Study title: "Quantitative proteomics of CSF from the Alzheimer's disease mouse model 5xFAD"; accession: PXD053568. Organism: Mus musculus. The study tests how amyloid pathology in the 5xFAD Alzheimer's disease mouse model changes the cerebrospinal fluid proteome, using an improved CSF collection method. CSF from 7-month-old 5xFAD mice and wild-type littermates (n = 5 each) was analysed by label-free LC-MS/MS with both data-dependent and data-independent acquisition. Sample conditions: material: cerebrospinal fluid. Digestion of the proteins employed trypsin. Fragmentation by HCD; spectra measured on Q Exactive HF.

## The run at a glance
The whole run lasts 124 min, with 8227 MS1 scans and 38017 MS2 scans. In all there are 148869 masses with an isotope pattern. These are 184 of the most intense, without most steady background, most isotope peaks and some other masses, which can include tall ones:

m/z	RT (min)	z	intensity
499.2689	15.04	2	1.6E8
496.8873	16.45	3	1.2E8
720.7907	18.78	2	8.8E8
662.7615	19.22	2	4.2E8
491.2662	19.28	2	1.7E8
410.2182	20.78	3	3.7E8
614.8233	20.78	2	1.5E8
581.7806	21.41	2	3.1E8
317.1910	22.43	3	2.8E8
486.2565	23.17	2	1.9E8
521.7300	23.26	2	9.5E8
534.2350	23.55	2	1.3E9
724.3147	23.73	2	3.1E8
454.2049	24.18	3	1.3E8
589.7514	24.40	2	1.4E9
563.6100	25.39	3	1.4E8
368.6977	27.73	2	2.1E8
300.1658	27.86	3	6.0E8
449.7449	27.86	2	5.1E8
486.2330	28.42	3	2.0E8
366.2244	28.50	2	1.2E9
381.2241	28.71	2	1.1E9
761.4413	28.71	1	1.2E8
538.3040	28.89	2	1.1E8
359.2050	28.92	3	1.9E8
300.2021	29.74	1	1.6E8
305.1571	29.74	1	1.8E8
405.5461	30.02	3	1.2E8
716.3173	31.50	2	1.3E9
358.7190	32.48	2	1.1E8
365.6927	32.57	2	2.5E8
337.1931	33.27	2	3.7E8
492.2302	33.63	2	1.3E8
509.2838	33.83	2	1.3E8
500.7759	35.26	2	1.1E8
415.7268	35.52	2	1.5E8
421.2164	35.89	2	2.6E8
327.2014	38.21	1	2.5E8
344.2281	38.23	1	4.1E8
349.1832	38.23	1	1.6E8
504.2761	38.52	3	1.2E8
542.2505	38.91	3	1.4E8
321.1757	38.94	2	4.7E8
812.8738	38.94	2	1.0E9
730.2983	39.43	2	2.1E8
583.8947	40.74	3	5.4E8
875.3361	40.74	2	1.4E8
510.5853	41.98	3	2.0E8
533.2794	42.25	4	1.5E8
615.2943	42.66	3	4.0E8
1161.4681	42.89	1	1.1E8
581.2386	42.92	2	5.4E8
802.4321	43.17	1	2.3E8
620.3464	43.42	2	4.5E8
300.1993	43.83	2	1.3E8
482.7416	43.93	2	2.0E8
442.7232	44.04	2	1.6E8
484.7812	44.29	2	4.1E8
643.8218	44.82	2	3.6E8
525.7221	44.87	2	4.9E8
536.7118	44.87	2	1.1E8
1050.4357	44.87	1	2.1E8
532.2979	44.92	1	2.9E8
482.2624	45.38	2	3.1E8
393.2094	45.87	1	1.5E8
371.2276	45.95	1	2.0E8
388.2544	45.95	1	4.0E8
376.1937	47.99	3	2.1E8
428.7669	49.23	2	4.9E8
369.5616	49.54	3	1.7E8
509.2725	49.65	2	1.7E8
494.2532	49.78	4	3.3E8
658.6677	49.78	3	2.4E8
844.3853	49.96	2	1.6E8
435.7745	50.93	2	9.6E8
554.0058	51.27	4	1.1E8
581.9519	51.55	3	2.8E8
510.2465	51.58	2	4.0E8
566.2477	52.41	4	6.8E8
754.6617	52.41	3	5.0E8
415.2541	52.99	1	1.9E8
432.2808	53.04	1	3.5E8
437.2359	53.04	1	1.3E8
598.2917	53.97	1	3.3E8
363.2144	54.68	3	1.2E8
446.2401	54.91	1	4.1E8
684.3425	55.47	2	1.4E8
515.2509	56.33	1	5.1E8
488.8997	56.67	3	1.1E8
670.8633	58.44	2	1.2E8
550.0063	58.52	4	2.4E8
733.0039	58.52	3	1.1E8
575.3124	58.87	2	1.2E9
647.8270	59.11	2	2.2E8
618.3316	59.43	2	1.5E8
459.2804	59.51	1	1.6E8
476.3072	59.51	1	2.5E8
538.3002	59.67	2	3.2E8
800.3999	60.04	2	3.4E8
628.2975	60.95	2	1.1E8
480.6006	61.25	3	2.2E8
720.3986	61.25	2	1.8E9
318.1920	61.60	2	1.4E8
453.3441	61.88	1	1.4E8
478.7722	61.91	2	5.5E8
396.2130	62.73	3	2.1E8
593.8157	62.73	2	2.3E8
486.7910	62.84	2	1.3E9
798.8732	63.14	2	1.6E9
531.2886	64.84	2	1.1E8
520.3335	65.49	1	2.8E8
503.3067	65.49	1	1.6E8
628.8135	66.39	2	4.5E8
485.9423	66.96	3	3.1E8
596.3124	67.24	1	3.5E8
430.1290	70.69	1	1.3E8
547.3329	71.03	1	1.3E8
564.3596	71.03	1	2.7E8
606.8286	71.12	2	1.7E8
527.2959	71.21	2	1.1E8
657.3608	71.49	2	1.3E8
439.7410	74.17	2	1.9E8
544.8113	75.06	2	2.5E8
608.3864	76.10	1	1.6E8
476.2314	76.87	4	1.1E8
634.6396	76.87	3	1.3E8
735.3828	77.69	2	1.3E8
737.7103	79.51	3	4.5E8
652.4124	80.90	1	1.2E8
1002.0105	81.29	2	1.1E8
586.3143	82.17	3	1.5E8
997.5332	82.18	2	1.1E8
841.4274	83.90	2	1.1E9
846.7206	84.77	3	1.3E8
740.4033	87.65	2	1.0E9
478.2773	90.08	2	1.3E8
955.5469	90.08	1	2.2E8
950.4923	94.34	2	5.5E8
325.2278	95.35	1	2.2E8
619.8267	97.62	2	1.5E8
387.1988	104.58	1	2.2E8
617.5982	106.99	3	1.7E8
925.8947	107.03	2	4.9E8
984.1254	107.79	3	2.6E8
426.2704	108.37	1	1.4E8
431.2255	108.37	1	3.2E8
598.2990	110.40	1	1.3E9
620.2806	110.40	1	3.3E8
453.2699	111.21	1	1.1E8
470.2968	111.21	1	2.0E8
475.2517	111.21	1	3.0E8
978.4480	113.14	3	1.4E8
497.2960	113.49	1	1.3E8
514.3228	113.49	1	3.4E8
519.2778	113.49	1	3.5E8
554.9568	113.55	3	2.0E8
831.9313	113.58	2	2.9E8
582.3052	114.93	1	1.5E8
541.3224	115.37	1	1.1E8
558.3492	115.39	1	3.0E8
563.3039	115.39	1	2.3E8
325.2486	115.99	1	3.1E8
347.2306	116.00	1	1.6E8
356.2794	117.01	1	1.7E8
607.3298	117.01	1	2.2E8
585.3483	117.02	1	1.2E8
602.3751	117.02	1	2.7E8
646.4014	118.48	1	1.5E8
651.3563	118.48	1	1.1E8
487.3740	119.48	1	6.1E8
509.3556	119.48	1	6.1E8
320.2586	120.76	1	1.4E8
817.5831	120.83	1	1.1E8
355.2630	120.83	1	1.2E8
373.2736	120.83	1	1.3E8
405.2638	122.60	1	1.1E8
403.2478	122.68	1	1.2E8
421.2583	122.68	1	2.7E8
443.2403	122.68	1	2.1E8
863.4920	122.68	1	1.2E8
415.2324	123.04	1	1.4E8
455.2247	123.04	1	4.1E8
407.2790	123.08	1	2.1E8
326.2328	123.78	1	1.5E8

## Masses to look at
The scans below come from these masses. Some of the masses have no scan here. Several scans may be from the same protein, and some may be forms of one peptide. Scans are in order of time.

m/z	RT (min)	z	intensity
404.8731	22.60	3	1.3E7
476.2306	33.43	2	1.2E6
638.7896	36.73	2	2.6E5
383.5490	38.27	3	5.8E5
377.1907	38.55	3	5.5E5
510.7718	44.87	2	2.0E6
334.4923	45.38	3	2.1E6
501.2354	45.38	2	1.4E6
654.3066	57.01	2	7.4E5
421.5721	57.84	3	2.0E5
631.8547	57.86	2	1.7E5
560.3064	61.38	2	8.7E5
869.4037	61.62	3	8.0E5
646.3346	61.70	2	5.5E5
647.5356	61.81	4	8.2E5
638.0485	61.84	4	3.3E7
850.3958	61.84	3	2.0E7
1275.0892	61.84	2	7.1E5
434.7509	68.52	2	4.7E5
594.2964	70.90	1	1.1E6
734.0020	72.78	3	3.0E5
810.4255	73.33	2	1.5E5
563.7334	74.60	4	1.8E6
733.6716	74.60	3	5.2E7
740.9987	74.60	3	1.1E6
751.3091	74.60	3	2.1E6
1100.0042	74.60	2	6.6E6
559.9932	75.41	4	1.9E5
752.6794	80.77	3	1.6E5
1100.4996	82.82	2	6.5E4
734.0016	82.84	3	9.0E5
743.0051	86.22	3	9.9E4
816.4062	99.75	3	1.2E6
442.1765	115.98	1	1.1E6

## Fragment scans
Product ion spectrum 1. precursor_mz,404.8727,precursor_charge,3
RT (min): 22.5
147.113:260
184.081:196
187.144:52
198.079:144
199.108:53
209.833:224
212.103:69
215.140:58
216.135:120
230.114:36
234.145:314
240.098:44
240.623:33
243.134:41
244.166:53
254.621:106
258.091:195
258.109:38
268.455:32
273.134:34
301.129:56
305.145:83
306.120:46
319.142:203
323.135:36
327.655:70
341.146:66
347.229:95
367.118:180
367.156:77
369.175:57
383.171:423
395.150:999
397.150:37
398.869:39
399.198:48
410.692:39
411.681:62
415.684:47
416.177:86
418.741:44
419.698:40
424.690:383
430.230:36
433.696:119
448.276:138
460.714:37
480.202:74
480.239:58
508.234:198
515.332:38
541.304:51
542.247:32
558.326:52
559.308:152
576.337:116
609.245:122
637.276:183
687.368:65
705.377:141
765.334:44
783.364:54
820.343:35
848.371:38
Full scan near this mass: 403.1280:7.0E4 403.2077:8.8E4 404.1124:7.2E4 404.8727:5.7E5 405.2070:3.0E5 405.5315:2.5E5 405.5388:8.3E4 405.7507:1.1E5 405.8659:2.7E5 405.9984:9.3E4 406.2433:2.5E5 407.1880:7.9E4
Top candidate: no confident match

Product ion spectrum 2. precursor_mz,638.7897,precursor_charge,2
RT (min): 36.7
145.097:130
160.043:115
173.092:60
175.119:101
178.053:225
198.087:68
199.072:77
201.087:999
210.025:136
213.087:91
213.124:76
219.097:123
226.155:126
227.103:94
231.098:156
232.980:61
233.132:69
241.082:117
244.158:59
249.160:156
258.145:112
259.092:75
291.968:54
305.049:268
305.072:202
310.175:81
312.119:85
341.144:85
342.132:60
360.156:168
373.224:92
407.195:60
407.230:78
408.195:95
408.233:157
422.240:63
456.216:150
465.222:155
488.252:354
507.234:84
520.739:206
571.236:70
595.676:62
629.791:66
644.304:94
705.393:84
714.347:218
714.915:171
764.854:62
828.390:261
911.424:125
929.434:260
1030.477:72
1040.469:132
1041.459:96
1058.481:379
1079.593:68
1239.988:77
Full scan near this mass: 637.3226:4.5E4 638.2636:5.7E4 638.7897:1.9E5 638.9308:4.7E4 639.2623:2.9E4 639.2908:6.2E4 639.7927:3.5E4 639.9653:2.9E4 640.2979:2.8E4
Top candidate: KPFDPENTEEA
P(correct): 0.99
From: Alpha-1-antitrypsin 1-3 (Serpina1c, Q00896) (or a close relative)
Identified fragments:
219.097: y2
226.155: b2
373.224: b3
488.252: b4
714.347: b6
828.390: b7
929.434: b8
465.222: b8(2+)
1058.481: b9
201.087: y2-18
911.424: b8-18
456.216: b8-18(2+)
1040.469: b9-18
1041.459: b9-17
520.739: b9-18(2+)
213.087: internal DP
227.103: internal PE
231.098: internal TE
241.082: internal EE-18
259.092: internal EE
341.144: internal PEN
342.132: internal DPE
360.156: internal PFD
571.236: internal PENTE

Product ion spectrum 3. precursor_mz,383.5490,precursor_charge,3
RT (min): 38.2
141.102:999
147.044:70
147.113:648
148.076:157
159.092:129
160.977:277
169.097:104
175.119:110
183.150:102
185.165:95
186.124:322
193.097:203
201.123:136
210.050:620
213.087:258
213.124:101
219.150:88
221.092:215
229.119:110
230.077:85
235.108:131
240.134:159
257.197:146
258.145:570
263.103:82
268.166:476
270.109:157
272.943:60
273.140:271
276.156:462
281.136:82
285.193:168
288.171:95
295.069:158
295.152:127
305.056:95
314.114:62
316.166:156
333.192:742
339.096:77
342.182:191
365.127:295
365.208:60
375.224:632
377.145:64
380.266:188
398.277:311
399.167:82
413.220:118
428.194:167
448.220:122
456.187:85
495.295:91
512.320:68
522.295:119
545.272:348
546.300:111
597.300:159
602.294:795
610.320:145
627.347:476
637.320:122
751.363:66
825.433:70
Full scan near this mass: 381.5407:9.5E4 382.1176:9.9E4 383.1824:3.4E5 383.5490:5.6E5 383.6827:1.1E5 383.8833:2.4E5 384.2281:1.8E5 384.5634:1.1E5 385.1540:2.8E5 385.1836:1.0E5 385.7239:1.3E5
Top candidate: [Carbamidomethyl]-KVINDFVEK
P(correct): 0.60
Other possibilities: K[Carbamidomethyl]VINDFVEK (0.30)
The site of the modification is ambiguous.
From: Alpha-1-antitrypsin 1-3 (Serpina1c, Q00896) (or a close relative)
Identified fragments (best match):
147.113: y1
276.156: y2
375.224: y3
522.295: y4
637.320: y5
751.363: y6
186.124: b1
285.193: b2
398.277: b3
512.320: b4
627.347: b5
258.145: y2-18
268.166: b2-17
380.266: b3-18
495.295: b4-17
610.320: b5-17
257.197: a2
377.145: internal NDF

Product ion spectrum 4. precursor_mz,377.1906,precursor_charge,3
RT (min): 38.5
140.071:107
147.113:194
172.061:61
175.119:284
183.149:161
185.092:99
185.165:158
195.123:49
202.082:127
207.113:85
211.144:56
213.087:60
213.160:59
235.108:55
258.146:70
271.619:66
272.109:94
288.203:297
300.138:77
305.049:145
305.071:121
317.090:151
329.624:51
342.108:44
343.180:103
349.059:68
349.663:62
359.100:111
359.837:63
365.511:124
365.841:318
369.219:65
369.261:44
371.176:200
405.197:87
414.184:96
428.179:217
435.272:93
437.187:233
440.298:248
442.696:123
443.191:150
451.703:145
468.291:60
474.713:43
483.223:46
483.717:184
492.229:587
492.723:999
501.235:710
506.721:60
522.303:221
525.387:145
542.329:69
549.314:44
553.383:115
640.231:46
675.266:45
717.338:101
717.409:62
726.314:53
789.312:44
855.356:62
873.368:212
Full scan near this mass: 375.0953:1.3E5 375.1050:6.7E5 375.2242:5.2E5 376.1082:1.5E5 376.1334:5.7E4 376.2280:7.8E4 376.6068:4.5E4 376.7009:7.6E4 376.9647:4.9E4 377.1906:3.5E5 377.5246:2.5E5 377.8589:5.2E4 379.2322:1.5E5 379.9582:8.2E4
Top candidate: KVINDFVEK, carrying a calcium ion in place of two protons (+37.947 Da) at an undetermined site
P(correct): 0.90
From: Alpha-1-antitrypsin 1-3 (Serpina1c, Q00896) (or a close relative)
Identified fragments:
147.113: y1
675.266: y5
789.312: y6
451.703: y7(2+)
501.235: y8(2+)
492.229: b8(2+)
258.146: y2-18
329.624: y5-17(2+)
442.696: y7-18(2+)
443.191: y7-17(2+)
492.723: y8-17(2+)
211.144: b2-17
483.223: b8-18(2+)
483.717: b8-17(2+)

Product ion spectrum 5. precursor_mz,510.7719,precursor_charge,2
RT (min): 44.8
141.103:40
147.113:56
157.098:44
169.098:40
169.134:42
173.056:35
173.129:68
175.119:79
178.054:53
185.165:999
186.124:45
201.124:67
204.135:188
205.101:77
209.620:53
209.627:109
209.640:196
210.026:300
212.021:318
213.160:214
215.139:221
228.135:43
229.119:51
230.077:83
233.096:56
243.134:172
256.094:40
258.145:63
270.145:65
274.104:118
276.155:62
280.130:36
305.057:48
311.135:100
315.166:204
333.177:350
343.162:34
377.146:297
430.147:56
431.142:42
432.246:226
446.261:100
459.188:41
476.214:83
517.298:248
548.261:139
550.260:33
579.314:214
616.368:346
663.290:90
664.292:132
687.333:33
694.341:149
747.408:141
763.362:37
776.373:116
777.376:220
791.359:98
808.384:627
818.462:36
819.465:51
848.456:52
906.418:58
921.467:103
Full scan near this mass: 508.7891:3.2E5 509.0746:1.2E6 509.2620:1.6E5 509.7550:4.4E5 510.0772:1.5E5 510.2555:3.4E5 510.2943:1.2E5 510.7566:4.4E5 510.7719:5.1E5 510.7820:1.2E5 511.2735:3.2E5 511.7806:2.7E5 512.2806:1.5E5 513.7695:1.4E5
Top candidate: VINDFVEK[Carbamidomethyl]
P(correct): 0.45
Other possibilities: VINDFVE[Carbamidomethyl]K (0.30); another sequence or form (0.25)
The site of the modification is ambiguous.
From: Alpha-1-antitrypsin 1-3 (Serpina1c, Q00896) (or a close relative), if the peptide is right
Identified fragments (best match):
204.135: y1
333.177: y2
432.246: y3
579.314: y4
694.341: y5
808.384: y6
921.467: y7
213.160: b2
186.124: y1-18
315.166: y2-18
791.359: y6-17
185.165: a2
343.162: internal IND
377.146: internal NDF
476.214: internal NDFV

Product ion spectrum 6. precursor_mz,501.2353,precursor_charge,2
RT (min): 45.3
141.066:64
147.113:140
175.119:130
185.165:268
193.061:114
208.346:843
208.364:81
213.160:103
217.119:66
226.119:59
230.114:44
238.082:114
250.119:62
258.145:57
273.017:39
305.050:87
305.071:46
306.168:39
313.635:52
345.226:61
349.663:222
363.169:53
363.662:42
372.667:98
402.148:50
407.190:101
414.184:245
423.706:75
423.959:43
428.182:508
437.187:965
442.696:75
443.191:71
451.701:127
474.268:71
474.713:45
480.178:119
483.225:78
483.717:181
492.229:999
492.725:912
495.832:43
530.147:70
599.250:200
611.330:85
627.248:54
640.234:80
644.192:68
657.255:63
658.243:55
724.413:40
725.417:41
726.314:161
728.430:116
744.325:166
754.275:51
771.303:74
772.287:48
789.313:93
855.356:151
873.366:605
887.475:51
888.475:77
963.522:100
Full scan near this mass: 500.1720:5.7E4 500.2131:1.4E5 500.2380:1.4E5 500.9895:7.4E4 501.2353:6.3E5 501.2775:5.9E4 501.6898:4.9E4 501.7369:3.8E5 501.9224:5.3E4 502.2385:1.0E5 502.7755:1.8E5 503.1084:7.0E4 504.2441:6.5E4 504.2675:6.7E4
Compared with scan 4, the neutral mass is about 128.09 Da lighter. Shared peaks include that scan's y1, y6 and y7(2+).
Top candidate: VINDFVEK + a calcium ion in place of two protons (+37.947 Da) (site open)
P(correct): 0.90
From: Alpha-1-antitrypsin 1-3 (Serpina1c, Q00896) (or a close relative)
Identified fragments:
147.113: y1
789.313: y6
451.701: y7(2+)
213.160: b2
480.178: b4
627.248: b5
726.314: b6
855.356: b7
258.145: y2-18
657.255: y5-18
658.243: y5-17
771.303: y6-18
772.287: y6-17
442.696: y7-18(2+)
443.191: y7-17(2+)
185.165: a2
599.250: a5
492.229: p-18(2+)
492.725: p-17(2+)

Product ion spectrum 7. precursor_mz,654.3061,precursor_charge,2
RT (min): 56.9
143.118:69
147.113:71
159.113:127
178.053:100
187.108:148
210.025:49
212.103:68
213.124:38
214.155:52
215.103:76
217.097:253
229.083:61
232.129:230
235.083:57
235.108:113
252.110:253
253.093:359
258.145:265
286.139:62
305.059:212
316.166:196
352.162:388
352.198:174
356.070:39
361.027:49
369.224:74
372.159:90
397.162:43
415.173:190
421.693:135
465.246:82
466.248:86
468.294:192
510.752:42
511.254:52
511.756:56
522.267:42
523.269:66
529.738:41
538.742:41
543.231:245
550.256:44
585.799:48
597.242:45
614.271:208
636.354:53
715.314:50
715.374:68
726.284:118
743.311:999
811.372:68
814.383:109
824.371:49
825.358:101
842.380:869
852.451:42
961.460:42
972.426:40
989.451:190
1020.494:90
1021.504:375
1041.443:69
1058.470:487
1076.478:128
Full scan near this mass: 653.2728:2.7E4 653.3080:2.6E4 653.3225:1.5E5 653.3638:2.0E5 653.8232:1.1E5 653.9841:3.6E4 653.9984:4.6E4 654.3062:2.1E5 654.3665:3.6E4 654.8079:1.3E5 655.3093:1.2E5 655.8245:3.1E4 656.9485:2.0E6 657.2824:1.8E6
Top candidate: NHYQAEVFSVN
P(correct): 0.99
From: Alpha-1-antitrypsin 1-3 (Serpina1c, Q00896) (or a close relative)
Identified fragments:
232.129: y2
252.110: b2
415.173: b3
543.231: b4
614.271: b5
743.311: b6
372.159: b6(2+)
842.380: b7
421.693: b7(2+)
989.451: b8
1076.478: b9
538.742: b9(2+)
215.103: y2-17
235.083: b2-17
397.162: b3-18
597.242: b5-17
726.284: b6-17
824.371: b7-18
825.358: b7-17
972.426: b8-17
1058.470: b9-18
529.738: b9-18(2+)
715.314: a6
814.383: a7
159.113: internal SV-28
187.108: internal SV
217.097: internal FS-18
235.108: internal FS

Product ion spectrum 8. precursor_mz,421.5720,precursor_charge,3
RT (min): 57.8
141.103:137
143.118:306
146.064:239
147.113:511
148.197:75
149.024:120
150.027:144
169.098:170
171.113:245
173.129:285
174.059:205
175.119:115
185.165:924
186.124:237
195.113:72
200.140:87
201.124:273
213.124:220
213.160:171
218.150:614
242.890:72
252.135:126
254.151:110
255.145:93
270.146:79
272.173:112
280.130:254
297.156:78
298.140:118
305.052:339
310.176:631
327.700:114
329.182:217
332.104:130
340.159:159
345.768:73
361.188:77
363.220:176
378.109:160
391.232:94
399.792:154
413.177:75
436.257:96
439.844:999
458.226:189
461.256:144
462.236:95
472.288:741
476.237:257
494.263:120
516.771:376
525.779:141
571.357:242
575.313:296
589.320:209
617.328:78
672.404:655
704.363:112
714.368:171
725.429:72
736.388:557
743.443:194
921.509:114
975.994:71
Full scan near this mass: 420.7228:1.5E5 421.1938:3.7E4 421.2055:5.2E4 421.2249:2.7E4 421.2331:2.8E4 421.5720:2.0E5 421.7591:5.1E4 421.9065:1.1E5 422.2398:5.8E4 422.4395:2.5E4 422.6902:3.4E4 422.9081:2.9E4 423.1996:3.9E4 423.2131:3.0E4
Top candidate: LVEK[Carbamidomethyl]FLEEAK
P(correct): 0.90
From: Alpha-1-antitrypsin 1-3 (Serpina1c, Q00896) (or a close relative)
Identified fragments:
147.113: y1
218.150: y2
476.237: y4
589.320: y5
736.388: y6
921.509: y7
461.256: y7(2+)
525.779: y8(2+)
575.313: y9(2+)
213.160: b2
200.140: y2-18
201.124: y2-17
329.182: y3-18
458.226: y4-18
516.771: y8-18(2+)
185.165: a2
462.236: internal EK[Carbamidomethyl]F

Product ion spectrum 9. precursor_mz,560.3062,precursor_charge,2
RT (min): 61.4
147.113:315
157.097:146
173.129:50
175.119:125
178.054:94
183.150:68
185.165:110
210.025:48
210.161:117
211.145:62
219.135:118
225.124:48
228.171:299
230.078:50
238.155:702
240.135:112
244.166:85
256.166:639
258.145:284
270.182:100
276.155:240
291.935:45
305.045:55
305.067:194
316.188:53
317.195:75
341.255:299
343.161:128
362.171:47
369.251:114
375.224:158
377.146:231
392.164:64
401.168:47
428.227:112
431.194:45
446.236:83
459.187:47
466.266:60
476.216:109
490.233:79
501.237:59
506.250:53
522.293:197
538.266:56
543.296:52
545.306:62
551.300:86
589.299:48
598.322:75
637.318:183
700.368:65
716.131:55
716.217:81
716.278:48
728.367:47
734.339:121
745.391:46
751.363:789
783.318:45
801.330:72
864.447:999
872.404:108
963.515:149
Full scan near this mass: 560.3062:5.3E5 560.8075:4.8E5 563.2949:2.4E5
Compared with scan 6, this peptide measures about 118.14 Da heavier. Shared peaks include scan 6's y1. Moved by the same mass: that scan's b4 to 598.322 (b5 here), b5 to 745.391 (b6 here).
Top candidate: [Formyl]-KVINDFVEK
P(correct): 0.90
From: Alpha-1-antitrypsin 1-3 (Serpina1c, Q00896) (or a close relative)
Identified fragments:
147.113: y1
276.155: y2
375.224: y3
522.293: y4
637.318: y5
751.363: y6
864.447: y7
963.515: y8
157.097: b1
256.166: b2
369.251: b3
598.322: b5
745.391: b6
258.145: y2-18
734.339: y6-17
238.155: b2-18
466.266: b4-17
728.367: b6-17
228.171: a2
341.255: a3
551.300: p-18(2+)
230.078: internal ND
343.161: internal IND
362.171: internal DFV
377.146: internal NDF
476.216: internal NDFV
490.233: internal INDF

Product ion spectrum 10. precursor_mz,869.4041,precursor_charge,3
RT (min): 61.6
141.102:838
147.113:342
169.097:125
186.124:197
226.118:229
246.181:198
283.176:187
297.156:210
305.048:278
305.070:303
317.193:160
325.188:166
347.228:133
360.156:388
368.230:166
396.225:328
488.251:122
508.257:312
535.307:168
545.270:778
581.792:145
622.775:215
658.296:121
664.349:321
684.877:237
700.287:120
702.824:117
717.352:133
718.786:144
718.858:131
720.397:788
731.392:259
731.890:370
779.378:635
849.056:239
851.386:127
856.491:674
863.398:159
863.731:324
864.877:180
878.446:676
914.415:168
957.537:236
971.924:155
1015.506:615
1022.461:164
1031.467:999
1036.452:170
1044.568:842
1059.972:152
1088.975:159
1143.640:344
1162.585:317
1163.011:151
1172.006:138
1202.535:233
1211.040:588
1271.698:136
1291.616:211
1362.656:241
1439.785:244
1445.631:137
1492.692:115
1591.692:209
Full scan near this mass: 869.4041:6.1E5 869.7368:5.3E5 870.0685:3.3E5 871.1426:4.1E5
Top candidate: K[Carbamidomethyl]PFDPENTEEAEFHVDESTTVK
P(correct): 0.65
Other possibilities: [Carbamidomethyl]-KPFDPENTEEAEFHVDESTTVK (0.20)
The site of the modification is ambiguous.
From: Alpha-1-antitrypsin 1-3 (Serpina1c, Q00896) (or a close relative)
Identified fragments (best match):
147.113: y1
246.181: y2
347.228: y3
535.307: y5
664.349: y6
779.378: y7
878.446: y8
1015.506: y9
508.257: y9(2+)
1162.585: y10
581.792: y10(2+)
1291.616: y11
1362.656: y12
1031.467: y18(2+)
1088.975: y19(2+)
1211.040: y21(2+)
283.176: b2
545.270: b4
622.775: b10(2+)
658.296: b11(2+)
1591.692: b13
864.877: b14(2+)
914.415: b15(2+)
971.924: b16(2+)
1036.452: b17(2+)
1022.461: y18-18(2+)
1202.535: y21-17(2+)
1172.006: b20-18(2+)
863.398: p-18(3+)
863.731: p-17(3+)
360.156: internal PFD

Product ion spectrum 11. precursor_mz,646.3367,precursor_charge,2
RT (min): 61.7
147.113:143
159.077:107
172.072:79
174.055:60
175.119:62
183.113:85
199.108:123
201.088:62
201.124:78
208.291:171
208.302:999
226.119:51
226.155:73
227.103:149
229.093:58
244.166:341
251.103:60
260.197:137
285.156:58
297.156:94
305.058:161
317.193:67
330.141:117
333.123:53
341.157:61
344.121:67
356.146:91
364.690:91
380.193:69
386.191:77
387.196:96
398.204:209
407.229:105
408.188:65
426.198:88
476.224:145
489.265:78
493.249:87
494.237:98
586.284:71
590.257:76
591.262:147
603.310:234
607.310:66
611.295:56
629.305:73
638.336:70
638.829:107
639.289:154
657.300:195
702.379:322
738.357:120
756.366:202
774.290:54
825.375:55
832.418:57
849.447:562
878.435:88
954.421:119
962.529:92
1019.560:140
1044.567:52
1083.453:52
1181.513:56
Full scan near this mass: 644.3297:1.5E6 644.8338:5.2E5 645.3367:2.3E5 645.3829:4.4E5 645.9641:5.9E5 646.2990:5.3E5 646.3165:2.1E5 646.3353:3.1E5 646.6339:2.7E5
Top candidate: TGNGLFVNNDLK
P(correct): 0.99
From: Alpha-1-antitrypsin 1-3 (Serpina1c, Q00896) (or a close relative)
Identified fragments:
147.113: y1
260.197: y2
489.265: y4
603.310: y5
702.379: y6
849.447: y7
962.529: y8
1019.560: y9
159.077: b2
330.141: b4
586.284: y5-17
832.418: y7-17
426.198: b5-17
229.093: internal GNG
285.156: internal NGL
344.121: internal NND

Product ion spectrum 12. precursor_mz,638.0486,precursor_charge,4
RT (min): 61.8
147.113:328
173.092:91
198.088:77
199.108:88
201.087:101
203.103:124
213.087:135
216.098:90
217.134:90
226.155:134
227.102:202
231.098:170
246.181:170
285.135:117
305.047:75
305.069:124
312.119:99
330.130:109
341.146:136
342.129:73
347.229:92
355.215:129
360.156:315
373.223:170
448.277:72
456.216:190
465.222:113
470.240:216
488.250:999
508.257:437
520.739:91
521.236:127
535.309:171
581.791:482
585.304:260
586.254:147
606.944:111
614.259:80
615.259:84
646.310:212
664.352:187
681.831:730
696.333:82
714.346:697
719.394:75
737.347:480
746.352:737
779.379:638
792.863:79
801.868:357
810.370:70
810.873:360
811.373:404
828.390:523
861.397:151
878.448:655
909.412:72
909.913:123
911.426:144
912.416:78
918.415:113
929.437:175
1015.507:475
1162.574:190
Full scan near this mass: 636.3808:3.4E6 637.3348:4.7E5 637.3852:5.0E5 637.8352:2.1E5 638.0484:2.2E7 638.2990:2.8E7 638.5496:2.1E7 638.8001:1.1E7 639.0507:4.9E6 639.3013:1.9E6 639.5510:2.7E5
Against scan 2, this peptide measures about 1272.60 Da heavier. The peaks in common include that scan's b2, b3, b4, b6, b7, b8 and b8(2+).
Top candidate: KPFDPENTEEAEFHVDESTTVK
P(correct): 0.99
From: Alpha-1-antitrypsin 1-3 (Serpina1c, Q00896) (or a close relative)
Identified fragments:
147.113: y1
246.181: y2
347.229: y3
448.277: y4
535.309: y5
664.352: y6
779.379: y7
878.448: y8
1015.507: y9
508.257: y9(2+)
1162.574: y10
581.791: y10(2+)
646.310: y11(2+)
681.831: y12(2+)
746.352: y13(2+)
810.873: y14(2+)
861.397: y15(2+)
918.415: y16(2+)
226.155: b2
373.223: b3
488.250: b4
585.304: b5
714.346: b6
828.390: b7
929.437: b8
465.222: b8(2+)
737.347: y13-18(2+)
801.868: y14-18(2+)
909.412: y16-18(2+)
909.913: y16-17(2+)
355.215: b3-18
470.240: b4-18
696.333: b6-18
911.426: b8-18
912.416: b8-17
456.216: b8-18(2+)
520.739: b9-18(2+)
173.092: internal EA-28
198.088: internal NT-18
199.108: internal PE-28
201.087: internal EA
203.103: internal TT
213.087: internal DP
216.098: internal NT
227.102: internal PE
231.098: internal TE
285.135: internal FH
312.119: internal EEA-18
330.130: internal EEA
341.146: internal PEN
342.129: internal DPE
360.156: internal PFD
586.254: internal PFDPE
811.373: y14(2+)+i

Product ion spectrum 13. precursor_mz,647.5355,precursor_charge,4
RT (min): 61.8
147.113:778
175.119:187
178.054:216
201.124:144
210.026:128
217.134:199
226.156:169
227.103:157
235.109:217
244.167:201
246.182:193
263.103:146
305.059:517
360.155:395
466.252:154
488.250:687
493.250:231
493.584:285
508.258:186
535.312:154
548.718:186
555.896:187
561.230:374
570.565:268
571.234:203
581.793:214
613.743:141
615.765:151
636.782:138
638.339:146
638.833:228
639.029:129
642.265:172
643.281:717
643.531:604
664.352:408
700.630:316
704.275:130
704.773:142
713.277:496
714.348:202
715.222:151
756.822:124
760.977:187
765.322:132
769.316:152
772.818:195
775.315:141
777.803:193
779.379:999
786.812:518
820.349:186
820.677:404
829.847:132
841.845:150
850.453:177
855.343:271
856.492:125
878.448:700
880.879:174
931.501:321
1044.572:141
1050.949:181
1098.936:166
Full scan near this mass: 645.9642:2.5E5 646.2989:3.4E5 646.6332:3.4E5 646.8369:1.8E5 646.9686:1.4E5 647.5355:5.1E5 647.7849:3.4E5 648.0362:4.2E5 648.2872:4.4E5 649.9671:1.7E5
Relative to scan 12, the neutral mass is about 37.95 Da heavier. Shared peaks include that scan's y1, y2, y5, y6, y7, y8, y9(2+) and y10(2+). Shifted by that mass, divided by the ion's charge: that scan's y13(2+) to 765.322, y14(2+) to 829.847.
Top candidate: KPFDPENTEEAEFHVDESTTVK plus a calcium ion in place of two protons (+37.947 Da), site not determined
P(correct): 0.90
From: Alpha-1-antitrypsin 1-3 (Serpina1c, Q00896) (or a close relative)
Identified fragments:
147.113: y1
246.182: y2
535.312: y5
664.352: y6
779.379: y7
878.448: y8
508.258: y9(2+)
581.793: y10(2+)
765.322: y13(2+)
829.847: y14(2+)
700.630: y18(3+)
820.349: y21(3+)
226.156: b2
488.250: b4
714.348: b6
713.277: b12(2+)
786.812: b13(2+)
855.343: b14(2+)
570.565: b14(3+)
756.822: y13-17(2+)
704.275: b12-18(2+)
704.773: b12-17(2+)
777.803: b13-18(2+)
643.281: p-17(4+)
201.124: internal TV
227.103: internal PE
235.109: internal FD-28
263.103: internal FD
360.155: internal PFD
571.234: internal PENTE
643.531: p-17(4+)+i
820.677: y21(3+)+i

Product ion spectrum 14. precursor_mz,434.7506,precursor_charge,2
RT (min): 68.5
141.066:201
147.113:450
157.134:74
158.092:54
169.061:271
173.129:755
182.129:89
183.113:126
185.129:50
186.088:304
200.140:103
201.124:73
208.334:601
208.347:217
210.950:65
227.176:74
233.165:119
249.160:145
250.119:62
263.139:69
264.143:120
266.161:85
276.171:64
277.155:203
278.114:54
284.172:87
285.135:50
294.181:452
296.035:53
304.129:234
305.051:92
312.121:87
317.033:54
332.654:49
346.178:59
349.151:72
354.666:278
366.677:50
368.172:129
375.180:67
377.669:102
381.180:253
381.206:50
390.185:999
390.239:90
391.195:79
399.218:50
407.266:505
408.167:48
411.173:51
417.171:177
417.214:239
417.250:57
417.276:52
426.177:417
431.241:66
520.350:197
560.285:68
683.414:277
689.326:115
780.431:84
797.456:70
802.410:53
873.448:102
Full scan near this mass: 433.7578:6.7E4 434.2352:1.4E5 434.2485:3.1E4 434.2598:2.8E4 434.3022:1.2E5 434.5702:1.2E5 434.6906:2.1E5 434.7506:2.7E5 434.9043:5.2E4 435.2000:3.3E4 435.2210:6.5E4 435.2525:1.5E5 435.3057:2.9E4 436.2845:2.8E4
Top candidate: ANYILFK
P(correct): 0.99
From: Alpha-1-antitrypsin 1-3 (Serpina1c, Q00896) (or a close relative)
Identified fragments:
147.113: y1
294.181: y2
407.266: y3
520.350: y4
683.414: y5
797.456: y6
186.088: b2
349.151: b3
276.171: y2-18
277.155: y2-17
390.239: y3-17
780.431: y6-17
169.061: b2-17
158.092: a2
391.195: internal NYI

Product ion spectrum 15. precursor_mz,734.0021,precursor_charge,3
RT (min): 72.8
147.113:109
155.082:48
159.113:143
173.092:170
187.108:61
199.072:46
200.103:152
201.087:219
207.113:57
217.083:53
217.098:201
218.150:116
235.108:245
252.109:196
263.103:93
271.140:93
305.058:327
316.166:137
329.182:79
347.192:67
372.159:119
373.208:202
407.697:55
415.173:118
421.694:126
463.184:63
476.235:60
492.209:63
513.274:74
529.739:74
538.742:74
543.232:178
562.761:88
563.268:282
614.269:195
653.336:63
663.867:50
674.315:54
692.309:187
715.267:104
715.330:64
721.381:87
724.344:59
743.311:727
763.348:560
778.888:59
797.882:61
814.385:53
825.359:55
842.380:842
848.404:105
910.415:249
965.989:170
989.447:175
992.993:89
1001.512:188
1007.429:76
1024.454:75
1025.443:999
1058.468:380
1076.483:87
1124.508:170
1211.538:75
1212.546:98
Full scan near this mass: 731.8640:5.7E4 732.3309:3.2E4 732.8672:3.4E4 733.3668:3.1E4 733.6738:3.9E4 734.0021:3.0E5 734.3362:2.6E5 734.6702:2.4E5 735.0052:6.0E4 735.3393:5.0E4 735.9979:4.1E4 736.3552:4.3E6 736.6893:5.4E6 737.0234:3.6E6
Against scan 7, this peptide measures about 892.39 Da heavier. Recurring here: scan 7's b5, b6, b6(2+), b7, b7(2+), b8, b9 and b9(2+). Moved by the same mass: scan 7's y2 to 1124.508 (y10 here).
Top candidate: NHYQAEVFSVN[Deamidated]FAESEEAK
P(correct): 0.99
From: Alpha-1-antitrypsin 1-3 (Serpina1c, Q00896) (or a close relative)
Identified fragments:
147.113: y1
218.150: y2
347.192: y3
476.235: y4
563.268: y5
692.309: y6
763.348: y7
910.415: y8
1025.443: y9
1124.508: y10
562.761: y10(2+)
1211.538: y11
252.109: b2
415.173: b3
543.232: b4
614.269: b5
743.311: b6
372.159: b6(2+)
842.380: b7
421.694: b7(2+)
989.447: b8
1076.483: b9
538.742: b9(2+)
329.182: y3-18
1007.429: y9-18
825.359: b7-17
1058.468: b9-18
529.739: b9-18(2+)
814.385: a7
159.113: internal SV-28
173.092: internal AE-28
187.108: internal SV
199.072: internal ES-18
200.103: internal QA
201.087: internal AE
207.113: internal FS-28
217.083: internal ES
217.098: internal FS-18
235.108: internal FS
263.103: internal N[Deamidated]F
463.184: internal N[Deamidated]FAE
492.209: internal YQAE
1212.546: y11+i

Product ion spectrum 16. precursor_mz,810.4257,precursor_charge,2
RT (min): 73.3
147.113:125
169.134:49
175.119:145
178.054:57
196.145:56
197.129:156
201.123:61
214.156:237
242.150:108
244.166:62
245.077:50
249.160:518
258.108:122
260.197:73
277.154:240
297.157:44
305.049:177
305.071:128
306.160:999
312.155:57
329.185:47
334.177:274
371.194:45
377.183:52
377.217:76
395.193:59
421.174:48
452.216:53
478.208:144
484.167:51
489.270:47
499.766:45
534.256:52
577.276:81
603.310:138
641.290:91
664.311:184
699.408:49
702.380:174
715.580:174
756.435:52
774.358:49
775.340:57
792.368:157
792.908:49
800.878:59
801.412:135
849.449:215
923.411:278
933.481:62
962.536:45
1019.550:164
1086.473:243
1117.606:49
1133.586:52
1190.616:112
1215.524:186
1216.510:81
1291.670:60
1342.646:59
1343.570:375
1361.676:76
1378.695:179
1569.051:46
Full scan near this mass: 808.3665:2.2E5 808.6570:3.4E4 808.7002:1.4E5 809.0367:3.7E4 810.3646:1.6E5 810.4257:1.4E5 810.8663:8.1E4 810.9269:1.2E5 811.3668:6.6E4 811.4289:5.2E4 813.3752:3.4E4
Compared with scan 11, this peptide measures about 328.18 Da heavier. Recurring here: that scan's y1, y2, y4, y5, y6, y7, y8 and y9.
Top candidate: QLSTGNGLFVNNDLK
P(correct): 0.99
From: Alpha-1-antitrypsin 1-3 (Serpina1c, Q00896) (or a close relative)
Identified fragments:
147.113: y1
260.197: y2
489.270: y4
603.310: y5
702.380: y6
849.449: y7
962.536: y8
1019.550: y9
1133.586: y10
1190.616: y11
1291.670: y12
1378.695: y13
242.150: b2
329.185: b3
1361.676: y13-17
312.155: b3-17
641.290: b7-17
1342.646: b13-18
214.156: a2
801.412: p-18(2+)

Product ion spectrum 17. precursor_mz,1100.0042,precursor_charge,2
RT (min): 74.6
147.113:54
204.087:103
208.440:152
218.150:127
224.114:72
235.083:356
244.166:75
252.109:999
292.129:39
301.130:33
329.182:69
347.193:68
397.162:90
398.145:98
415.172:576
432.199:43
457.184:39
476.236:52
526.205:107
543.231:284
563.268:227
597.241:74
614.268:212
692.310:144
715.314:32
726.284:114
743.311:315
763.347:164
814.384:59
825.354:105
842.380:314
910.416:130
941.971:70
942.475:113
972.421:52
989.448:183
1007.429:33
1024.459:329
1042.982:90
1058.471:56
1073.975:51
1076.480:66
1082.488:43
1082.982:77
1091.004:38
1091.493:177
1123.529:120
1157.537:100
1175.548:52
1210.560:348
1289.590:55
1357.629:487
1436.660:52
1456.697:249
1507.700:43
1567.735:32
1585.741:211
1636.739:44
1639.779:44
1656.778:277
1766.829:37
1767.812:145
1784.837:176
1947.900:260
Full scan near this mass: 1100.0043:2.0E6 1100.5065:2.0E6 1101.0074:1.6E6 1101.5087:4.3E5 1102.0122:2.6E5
Against scan 15, this peptide measures about 0.99 Da lighter. The peaks in common include scan 15's y1, y2, y3, y4, y5, y6, y7 and y8. Moved by the same mass: that scan's y9 to 1024.459, y10 to 1123.529, y11 to 1210.560.
Top candidate: NHYQAEVFSVNFAESEEAK
P(correct): 0.99
From: Alpha-1-antitrypsin 1-3 (Serpina1c, Q00896) (or a close relative)
Identified fragments:
147.113: y1
218.150: y2
347.193: y3
476.236: y4
563.268: y5
692.310: y6
763.347: y7
910.416: y8
1024.459: y9
1123.529: y10
1210.560: y11
1357.629: y12
1456.697: y13
1585.741: y14
1656.778: y15
1784.837: y16
1947.900: y17
1042.982: y18(2+)
252.109: b2
415.172: b3
543.231: b4
614.268: b5
743.311: b6
842.380: b7
989.448: b8
1076.480: b9
1175.548: b10
1289.590: b11
1436.660: b12
1507.700: b13
1636.739: b14
329.182: y3-18
1007.429: y9-17
1567.735: y14-18
1766.829: y16-18
1767.812: y16-17
235.083: b2-17
397.162: b3-18
398.145: b3-17
526.205: b4-17
597.241: b5-17
726.284: b6-17
825.354: b7-17
972.421: b8-17
1058.471: b9-18
1157.537: b10-18
224.114: a2
715.314: a6
814.384: a7
1091.004: p-18(2+)
1091.493: p-17(2+)
292.129: internal YQ
301.130: internal HY

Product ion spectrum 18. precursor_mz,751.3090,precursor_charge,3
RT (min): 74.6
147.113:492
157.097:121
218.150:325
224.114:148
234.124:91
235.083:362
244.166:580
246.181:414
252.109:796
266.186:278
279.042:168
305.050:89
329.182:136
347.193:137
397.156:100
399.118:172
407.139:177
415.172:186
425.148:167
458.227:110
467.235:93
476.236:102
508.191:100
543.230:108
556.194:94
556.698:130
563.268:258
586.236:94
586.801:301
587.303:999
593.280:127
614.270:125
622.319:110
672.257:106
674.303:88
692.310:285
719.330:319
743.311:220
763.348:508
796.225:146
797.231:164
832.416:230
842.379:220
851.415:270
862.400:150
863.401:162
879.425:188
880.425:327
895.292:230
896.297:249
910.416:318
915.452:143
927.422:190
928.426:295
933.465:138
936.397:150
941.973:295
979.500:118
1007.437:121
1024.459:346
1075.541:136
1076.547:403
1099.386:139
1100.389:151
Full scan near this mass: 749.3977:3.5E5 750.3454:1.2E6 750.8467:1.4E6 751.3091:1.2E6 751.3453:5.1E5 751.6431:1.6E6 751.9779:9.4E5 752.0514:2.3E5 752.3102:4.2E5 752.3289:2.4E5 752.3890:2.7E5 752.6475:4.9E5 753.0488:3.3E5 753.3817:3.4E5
Relative to scan 17, the neutral mass is about 52.91 Da heavier. Recurring here: that scan's y2, y3, y4, y5, y6, y7, y8 and y9. Moved by the same mass: scan 17's b6 to 796.225, b7 to 895.292.
Top candidate: NHYQAEVFSVNFAESEEAK and an iron(III) ion in place of three protons (+52.911 Da), position not fixed by the fragments
P(correct): 0.90
From: Alpha-1-antitrypsin 1-3 (Serpina1c, Q00896) (or a close relative)
Identified fragments:
147.113: y1
218.150: y2
347.193: y3
476.236: y4
563.268: y5
692.310: y6
763.348: y7
910.416: y8
1024.459: y9
252.109: b2
415.172: b3
543.230: b4
614.270: b5
796.225: b6
895.292: b7
329.182: y3-18
458.227: y4-18
674.303: y6-18
1007.437: y9-17
235.083: b2-17
556.194: b9-18(2+)
224.114: a2
896.297: b7+i

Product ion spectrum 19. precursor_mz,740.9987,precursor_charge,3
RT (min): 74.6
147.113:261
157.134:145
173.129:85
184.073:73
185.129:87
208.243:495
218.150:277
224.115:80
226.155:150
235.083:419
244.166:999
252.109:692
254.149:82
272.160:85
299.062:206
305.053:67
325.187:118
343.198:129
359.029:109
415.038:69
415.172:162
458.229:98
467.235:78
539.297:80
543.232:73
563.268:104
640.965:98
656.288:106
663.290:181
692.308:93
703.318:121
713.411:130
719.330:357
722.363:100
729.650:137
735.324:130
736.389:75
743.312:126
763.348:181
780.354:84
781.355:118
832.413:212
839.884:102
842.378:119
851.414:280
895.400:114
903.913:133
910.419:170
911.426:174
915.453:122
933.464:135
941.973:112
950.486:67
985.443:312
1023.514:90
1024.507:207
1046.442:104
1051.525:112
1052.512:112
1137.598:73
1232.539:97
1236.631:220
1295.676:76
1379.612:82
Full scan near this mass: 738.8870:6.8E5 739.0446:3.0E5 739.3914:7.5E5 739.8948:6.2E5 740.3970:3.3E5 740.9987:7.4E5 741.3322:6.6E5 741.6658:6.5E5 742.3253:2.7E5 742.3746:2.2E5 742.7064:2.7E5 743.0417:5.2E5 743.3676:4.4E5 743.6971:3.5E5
Top candidate: no confident match

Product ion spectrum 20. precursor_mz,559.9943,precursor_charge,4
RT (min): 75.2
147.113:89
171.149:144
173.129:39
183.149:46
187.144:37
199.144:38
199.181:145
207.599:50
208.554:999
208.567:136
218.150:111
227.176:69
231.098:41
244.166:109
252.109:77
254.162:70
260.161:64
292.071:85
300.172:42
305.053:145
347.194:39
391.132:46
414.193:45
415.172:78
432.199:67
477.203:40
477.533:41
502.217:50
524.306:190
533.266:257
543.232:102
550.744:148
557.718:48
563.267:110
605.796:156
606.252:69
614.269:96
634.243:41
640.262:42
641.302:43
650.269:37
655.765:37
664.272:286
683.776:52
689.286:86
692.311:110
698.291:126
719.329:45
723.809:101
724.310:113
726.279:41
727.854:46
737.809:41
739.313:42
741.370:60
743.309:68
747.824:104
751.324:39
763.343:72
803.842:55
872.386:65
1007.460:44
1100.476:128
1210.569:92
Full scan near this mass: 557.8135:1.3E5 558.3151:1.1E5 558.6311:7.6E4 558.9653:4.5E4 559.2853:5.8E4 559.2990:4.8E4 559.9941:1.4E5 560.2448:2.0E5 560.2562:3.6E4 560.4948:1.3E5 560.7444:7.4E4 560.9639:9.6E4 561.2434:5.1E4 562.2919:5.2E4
Top candidate: unassigned

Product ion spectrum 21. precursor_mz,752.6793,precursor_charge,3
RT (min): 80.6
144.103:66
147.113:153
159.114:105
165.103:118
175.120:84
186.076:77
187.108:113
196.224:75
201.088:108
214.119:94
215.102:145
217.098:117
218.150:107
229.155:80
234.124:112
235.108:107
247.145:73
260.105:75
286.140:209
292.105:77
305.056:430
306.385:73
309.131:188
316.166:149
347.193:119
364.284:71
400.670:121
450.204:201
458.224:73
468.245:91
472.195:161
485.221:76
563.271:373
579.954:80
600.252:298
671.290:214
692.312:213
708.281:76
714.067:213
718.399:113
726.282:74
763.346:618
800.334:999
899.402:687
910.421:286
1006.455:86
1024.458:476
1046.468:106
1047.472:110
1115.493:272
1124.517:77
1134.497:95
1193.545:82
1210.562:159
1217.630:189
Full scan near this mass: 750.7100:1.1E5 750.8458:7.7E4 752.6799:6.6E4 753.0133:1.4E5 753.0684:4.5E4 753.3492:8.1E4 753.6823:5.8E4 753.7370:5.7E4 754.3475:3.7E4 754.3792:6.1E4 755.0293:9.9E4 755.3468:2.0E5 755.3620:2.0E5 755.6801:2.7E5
Top candidate: [Carbamidomethyl]-NHYQAEVFSVNFAESEEAK
P(correct): 0.45
Other possibilities: NH[Carbamidomethyl]YQAEVFSVNFAESEEAK (0.25); another sequence or form (0.30)
The site of the modification is ambiguous.
From: Alpha-1-antitrypsin 1-3 (Serpina1c, Q00896) (or a close relative), if the peptide is right
Identified fragments (best match):
147.113: y1
218.150: y2
347.193: y3
563.271: y5
692.312: y6
763.346: y7
910.421: y8
1024.458: y9
1210.562: y11
309.131: b2
472.195: b3
600.252: b4
671.290: b5
800.334: b6
400.670: b6(2+)
899.402: b7
450.204: b7(2+)
1046.468: b8
458.224: y4-18
1006.455: y9-18
1193.545: y11-17
292.105: b2-17
1115.493: b9-18
159.114: internal SV-28
187.108: internal SV
201.088: internal AE
214.119: internal VN
217.098: internal FS-18
235.108: internal FS
247.145: internal VF
1047.472: b8+i

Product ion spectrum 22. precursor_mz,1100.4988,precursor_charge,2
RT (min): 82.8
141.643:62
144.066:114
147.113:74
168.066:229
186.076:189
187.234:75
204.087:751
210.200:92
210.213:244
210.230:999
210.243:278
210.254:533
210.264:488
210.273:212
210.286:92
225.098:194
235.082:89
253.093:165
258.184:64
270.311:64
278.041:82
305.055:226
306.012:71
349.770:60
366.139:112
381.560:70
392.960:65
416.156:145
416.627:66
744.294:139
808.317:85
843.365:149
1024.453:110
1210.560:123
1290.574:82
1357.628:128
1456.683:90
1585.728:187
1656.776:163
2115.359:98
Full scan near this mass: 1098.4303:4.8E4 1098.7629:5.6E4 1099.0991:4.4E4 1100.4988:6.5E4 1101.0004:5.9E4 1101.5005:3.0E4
Against scan 17, the neutral mass is about 0.99 Da heavier. Shared peaks include scan 17's y1, y9, y11, y12, y13, y14 and y15. Moved by the same mass: scan 17's b2 to 253.093, b3 to 416.156, b6 to 744.294, b7 to 843.365, b11 to 1290.574.
Top candidate: N[Deamidated]HYQAEVFSVNFAESEEAK
P(correct): 0.98
From: Alpha-1-antitrypsin 1-3 (Serpina1c, Q00896) (or a close relative)
Identified fragments:
147.113: y1
1024.453: y9
1210.560: y11
1357.628: y12
1456.683: y13
1585.728: y14
1656.776: y15
253.093: b2
416.156: b3
744.294: b6
843.365: b7
1290.574: b11
235.082: b2-18
225.098: a2

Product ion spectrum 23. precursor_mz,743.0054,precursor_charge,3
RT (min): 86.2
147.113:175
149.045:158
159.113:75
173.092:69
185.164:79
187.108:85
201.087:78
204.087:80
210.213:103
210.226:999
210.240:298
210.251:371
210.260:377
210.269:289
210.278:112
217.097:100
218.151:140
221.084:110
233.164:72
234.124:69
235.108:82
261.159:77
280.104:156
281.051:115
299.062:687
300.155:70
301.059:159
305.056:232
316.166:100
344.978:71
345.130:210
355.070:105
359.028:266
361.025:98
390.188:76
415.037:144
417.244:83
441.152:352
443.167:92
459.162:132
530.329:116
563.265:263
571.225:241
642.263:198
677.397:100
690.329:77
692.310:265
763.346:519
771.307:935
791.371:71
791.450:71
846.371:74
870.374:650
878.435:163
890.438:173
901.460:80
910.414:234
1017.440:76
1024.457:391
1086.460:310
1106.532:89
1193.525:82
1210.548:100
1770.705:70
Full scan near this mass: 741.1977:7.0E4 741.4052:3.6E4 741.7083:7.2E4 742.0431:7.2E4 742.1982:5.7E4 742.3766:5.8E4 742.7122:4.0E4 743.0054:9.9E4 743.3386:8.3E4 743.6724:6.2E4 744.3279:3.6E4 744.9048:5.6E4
Relative to scan 17, this peptide measures about 28.00 Da heavier. Shared peaks include scan 17's y1, y2, y5, y6, y7, y8, y9 and y11. Moved by the same mass: scan 17's b2 to 280.104, b3 to 443.167, b4 to 571.225, b5 to 642.263, b6 to 771.307.
Top candidate: [Formyl]-NHYQAEVFSVNFAESEEAK
P(correct): 0.80
Other possibilities: another sequence or form (0.20)
From: Alpha-1-antitrypsin 1-3 (Serpina1c, Q00896) (or a close relative), if the peptide is right
Identified fragments:
147.113: y1
218.151: y2
563.265: y5
692.310: y6
763.346: y7
910.414: y8
1024.457: y9
1210.548: y11
280.104: b2
443.167: b3
571.225: b4
642.263: b5
771.307: b6
870.374: b7
1017.440: b8
1193.525: y11-17
1086.460: b9-18
300.155: internal AEV

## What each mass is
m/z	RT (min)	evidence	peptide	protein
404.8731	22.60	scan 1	unassigned	-
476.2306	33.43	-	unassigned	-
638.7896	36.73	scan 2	KPFDPENTEEA	Serpina1c (or a close relative)
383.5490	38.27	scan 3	[Carbamidomethyl]-KVINDFVEK (site uncertain)	Serpina1c (or a close relative)
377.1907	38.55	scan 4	KVINDFVEK + a calcium ion in place of two protons (+37.947 Da) (site open)	Serpina1c (or a close relative)
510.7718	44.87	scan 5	VINDFVEK[Carbamidomethyl] (only a guess)	Serpina1c (or a close relative), if the peptide is right
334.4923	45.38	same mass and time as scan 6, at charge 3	VINDFVEK + a calcium ion in place of two protons (+37.947 Da) (site open)	Serpina1c (or a close relative)
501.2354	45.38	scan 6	VINDFVEK, carrying a calcium ion in place of two protons (+37.947 Da) at an undetermined site	Serpina1c (or a close relative)
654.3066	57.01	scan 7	NHYQAEVFSVN	Serpina1c (or a close relative)
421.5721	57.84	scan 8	LVEK[Carbamidomethyl]FLEEAK	Serpina1c (or a close relative)
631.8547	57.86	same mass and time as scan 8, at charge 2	LVEK[Carbamidomethyl]FLEEAK	Serpina1c (or a close relative)
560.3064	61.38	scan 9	[Formyl]-KVINDFVEK	Serpina1c (or a close relative)
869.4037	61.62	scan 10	K[Carbamidomethyl]PFDPENTEEAEFHVDESTTVK (site uncertain)	Serpina1c (or a close relative)
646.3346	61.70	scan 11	TGNGLFVNNDLK	Serpina1c (or a close relative)
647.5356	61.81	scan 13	KPFDPENTEEAEFHVDESTTVK, carrying a calcium ion in place of two protons (+37.947 Da) at an undetermined site	Serpina1c (or a close relative)
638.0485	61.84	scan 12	KPFDPENTEEAEFHVDESTTVK	Serpina1c (or a close relative)
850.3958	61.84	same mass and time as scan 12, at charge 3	KPFDPENTEEAEFHVDESTTVK	Serpina1c (or a close relative)
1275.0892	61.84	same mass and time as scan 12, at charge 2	KPFDPENTEEAEFHVDESTTVK	Serpina1c (or a close relative)
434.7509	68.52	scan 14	ANYILFK	Serpina1c (or a close relative)
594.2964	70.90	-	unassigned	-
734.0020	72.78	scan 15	NHYQAEVFSVN[Deamidated]FAESEEAK	Serpina1c (or a close relative)
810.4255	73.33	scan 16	QLSTGNGLFVNNDLK	Serpina1c (or a close relative)
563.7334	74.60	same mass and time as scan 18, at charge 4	NHYQAEVFSVNFAESEEAK with an iron(III) ion in place of three protons (+52.911 Da) (unlocalised)	Serpina1c (or a close relative)
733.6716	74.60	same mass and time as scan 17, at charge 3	NHYQAEVFSVNFAESEEAK	Serpina1c (or a close relative)
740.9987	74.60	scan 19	unassigned	-
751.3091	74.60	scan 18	NHYQAEVFSVNFAESEEAK and an iron(III) ion in place of three protons (+52.911 Da), position not fixed by the fragments	Serpina1c (or a close relative)
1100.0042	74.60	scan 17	NHYQAEVFSVNFAESEEAK	Serpina1c (or a close relative)
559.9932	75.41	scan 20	unassigned	-
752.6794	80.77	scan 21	[Carbamidomethyl]-NHYQAEVFSVNFAESEEAK (only a guess)	Serpina1c (or a close relative), if the peptide is right
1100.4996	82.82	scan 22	N[Deamidated]HYQAEVFSVNFAESEEAK	Serpina1c (or a close relative)
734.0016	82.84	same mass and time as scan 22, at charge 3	N[Deamidated]HYQAEVFSVNFAESEEAK	Serpina1c (or a close relative)
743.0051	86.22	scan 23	[Formyl]-NHYQAEVFSVNFAESEEAK (uncertain)	Serpina1c (or a close relative), if the peptide is right
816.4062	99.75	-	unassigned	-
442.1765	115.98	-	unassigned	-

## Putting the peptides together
- Scans 2, 3, 4, 6, 7, 8, 9, 10, 11, 12, 13, 14, 15, 16, 17, 18 and 22: 10 peptides of Alpha-1-antitrypsin 1-3 (Serpina1c, Q00896). These scans cover residues 129-181, 203-209 and 214-235 of its 412 residues. Each could also come from a close relative. Scans 5, 21 and 23 may belong here too.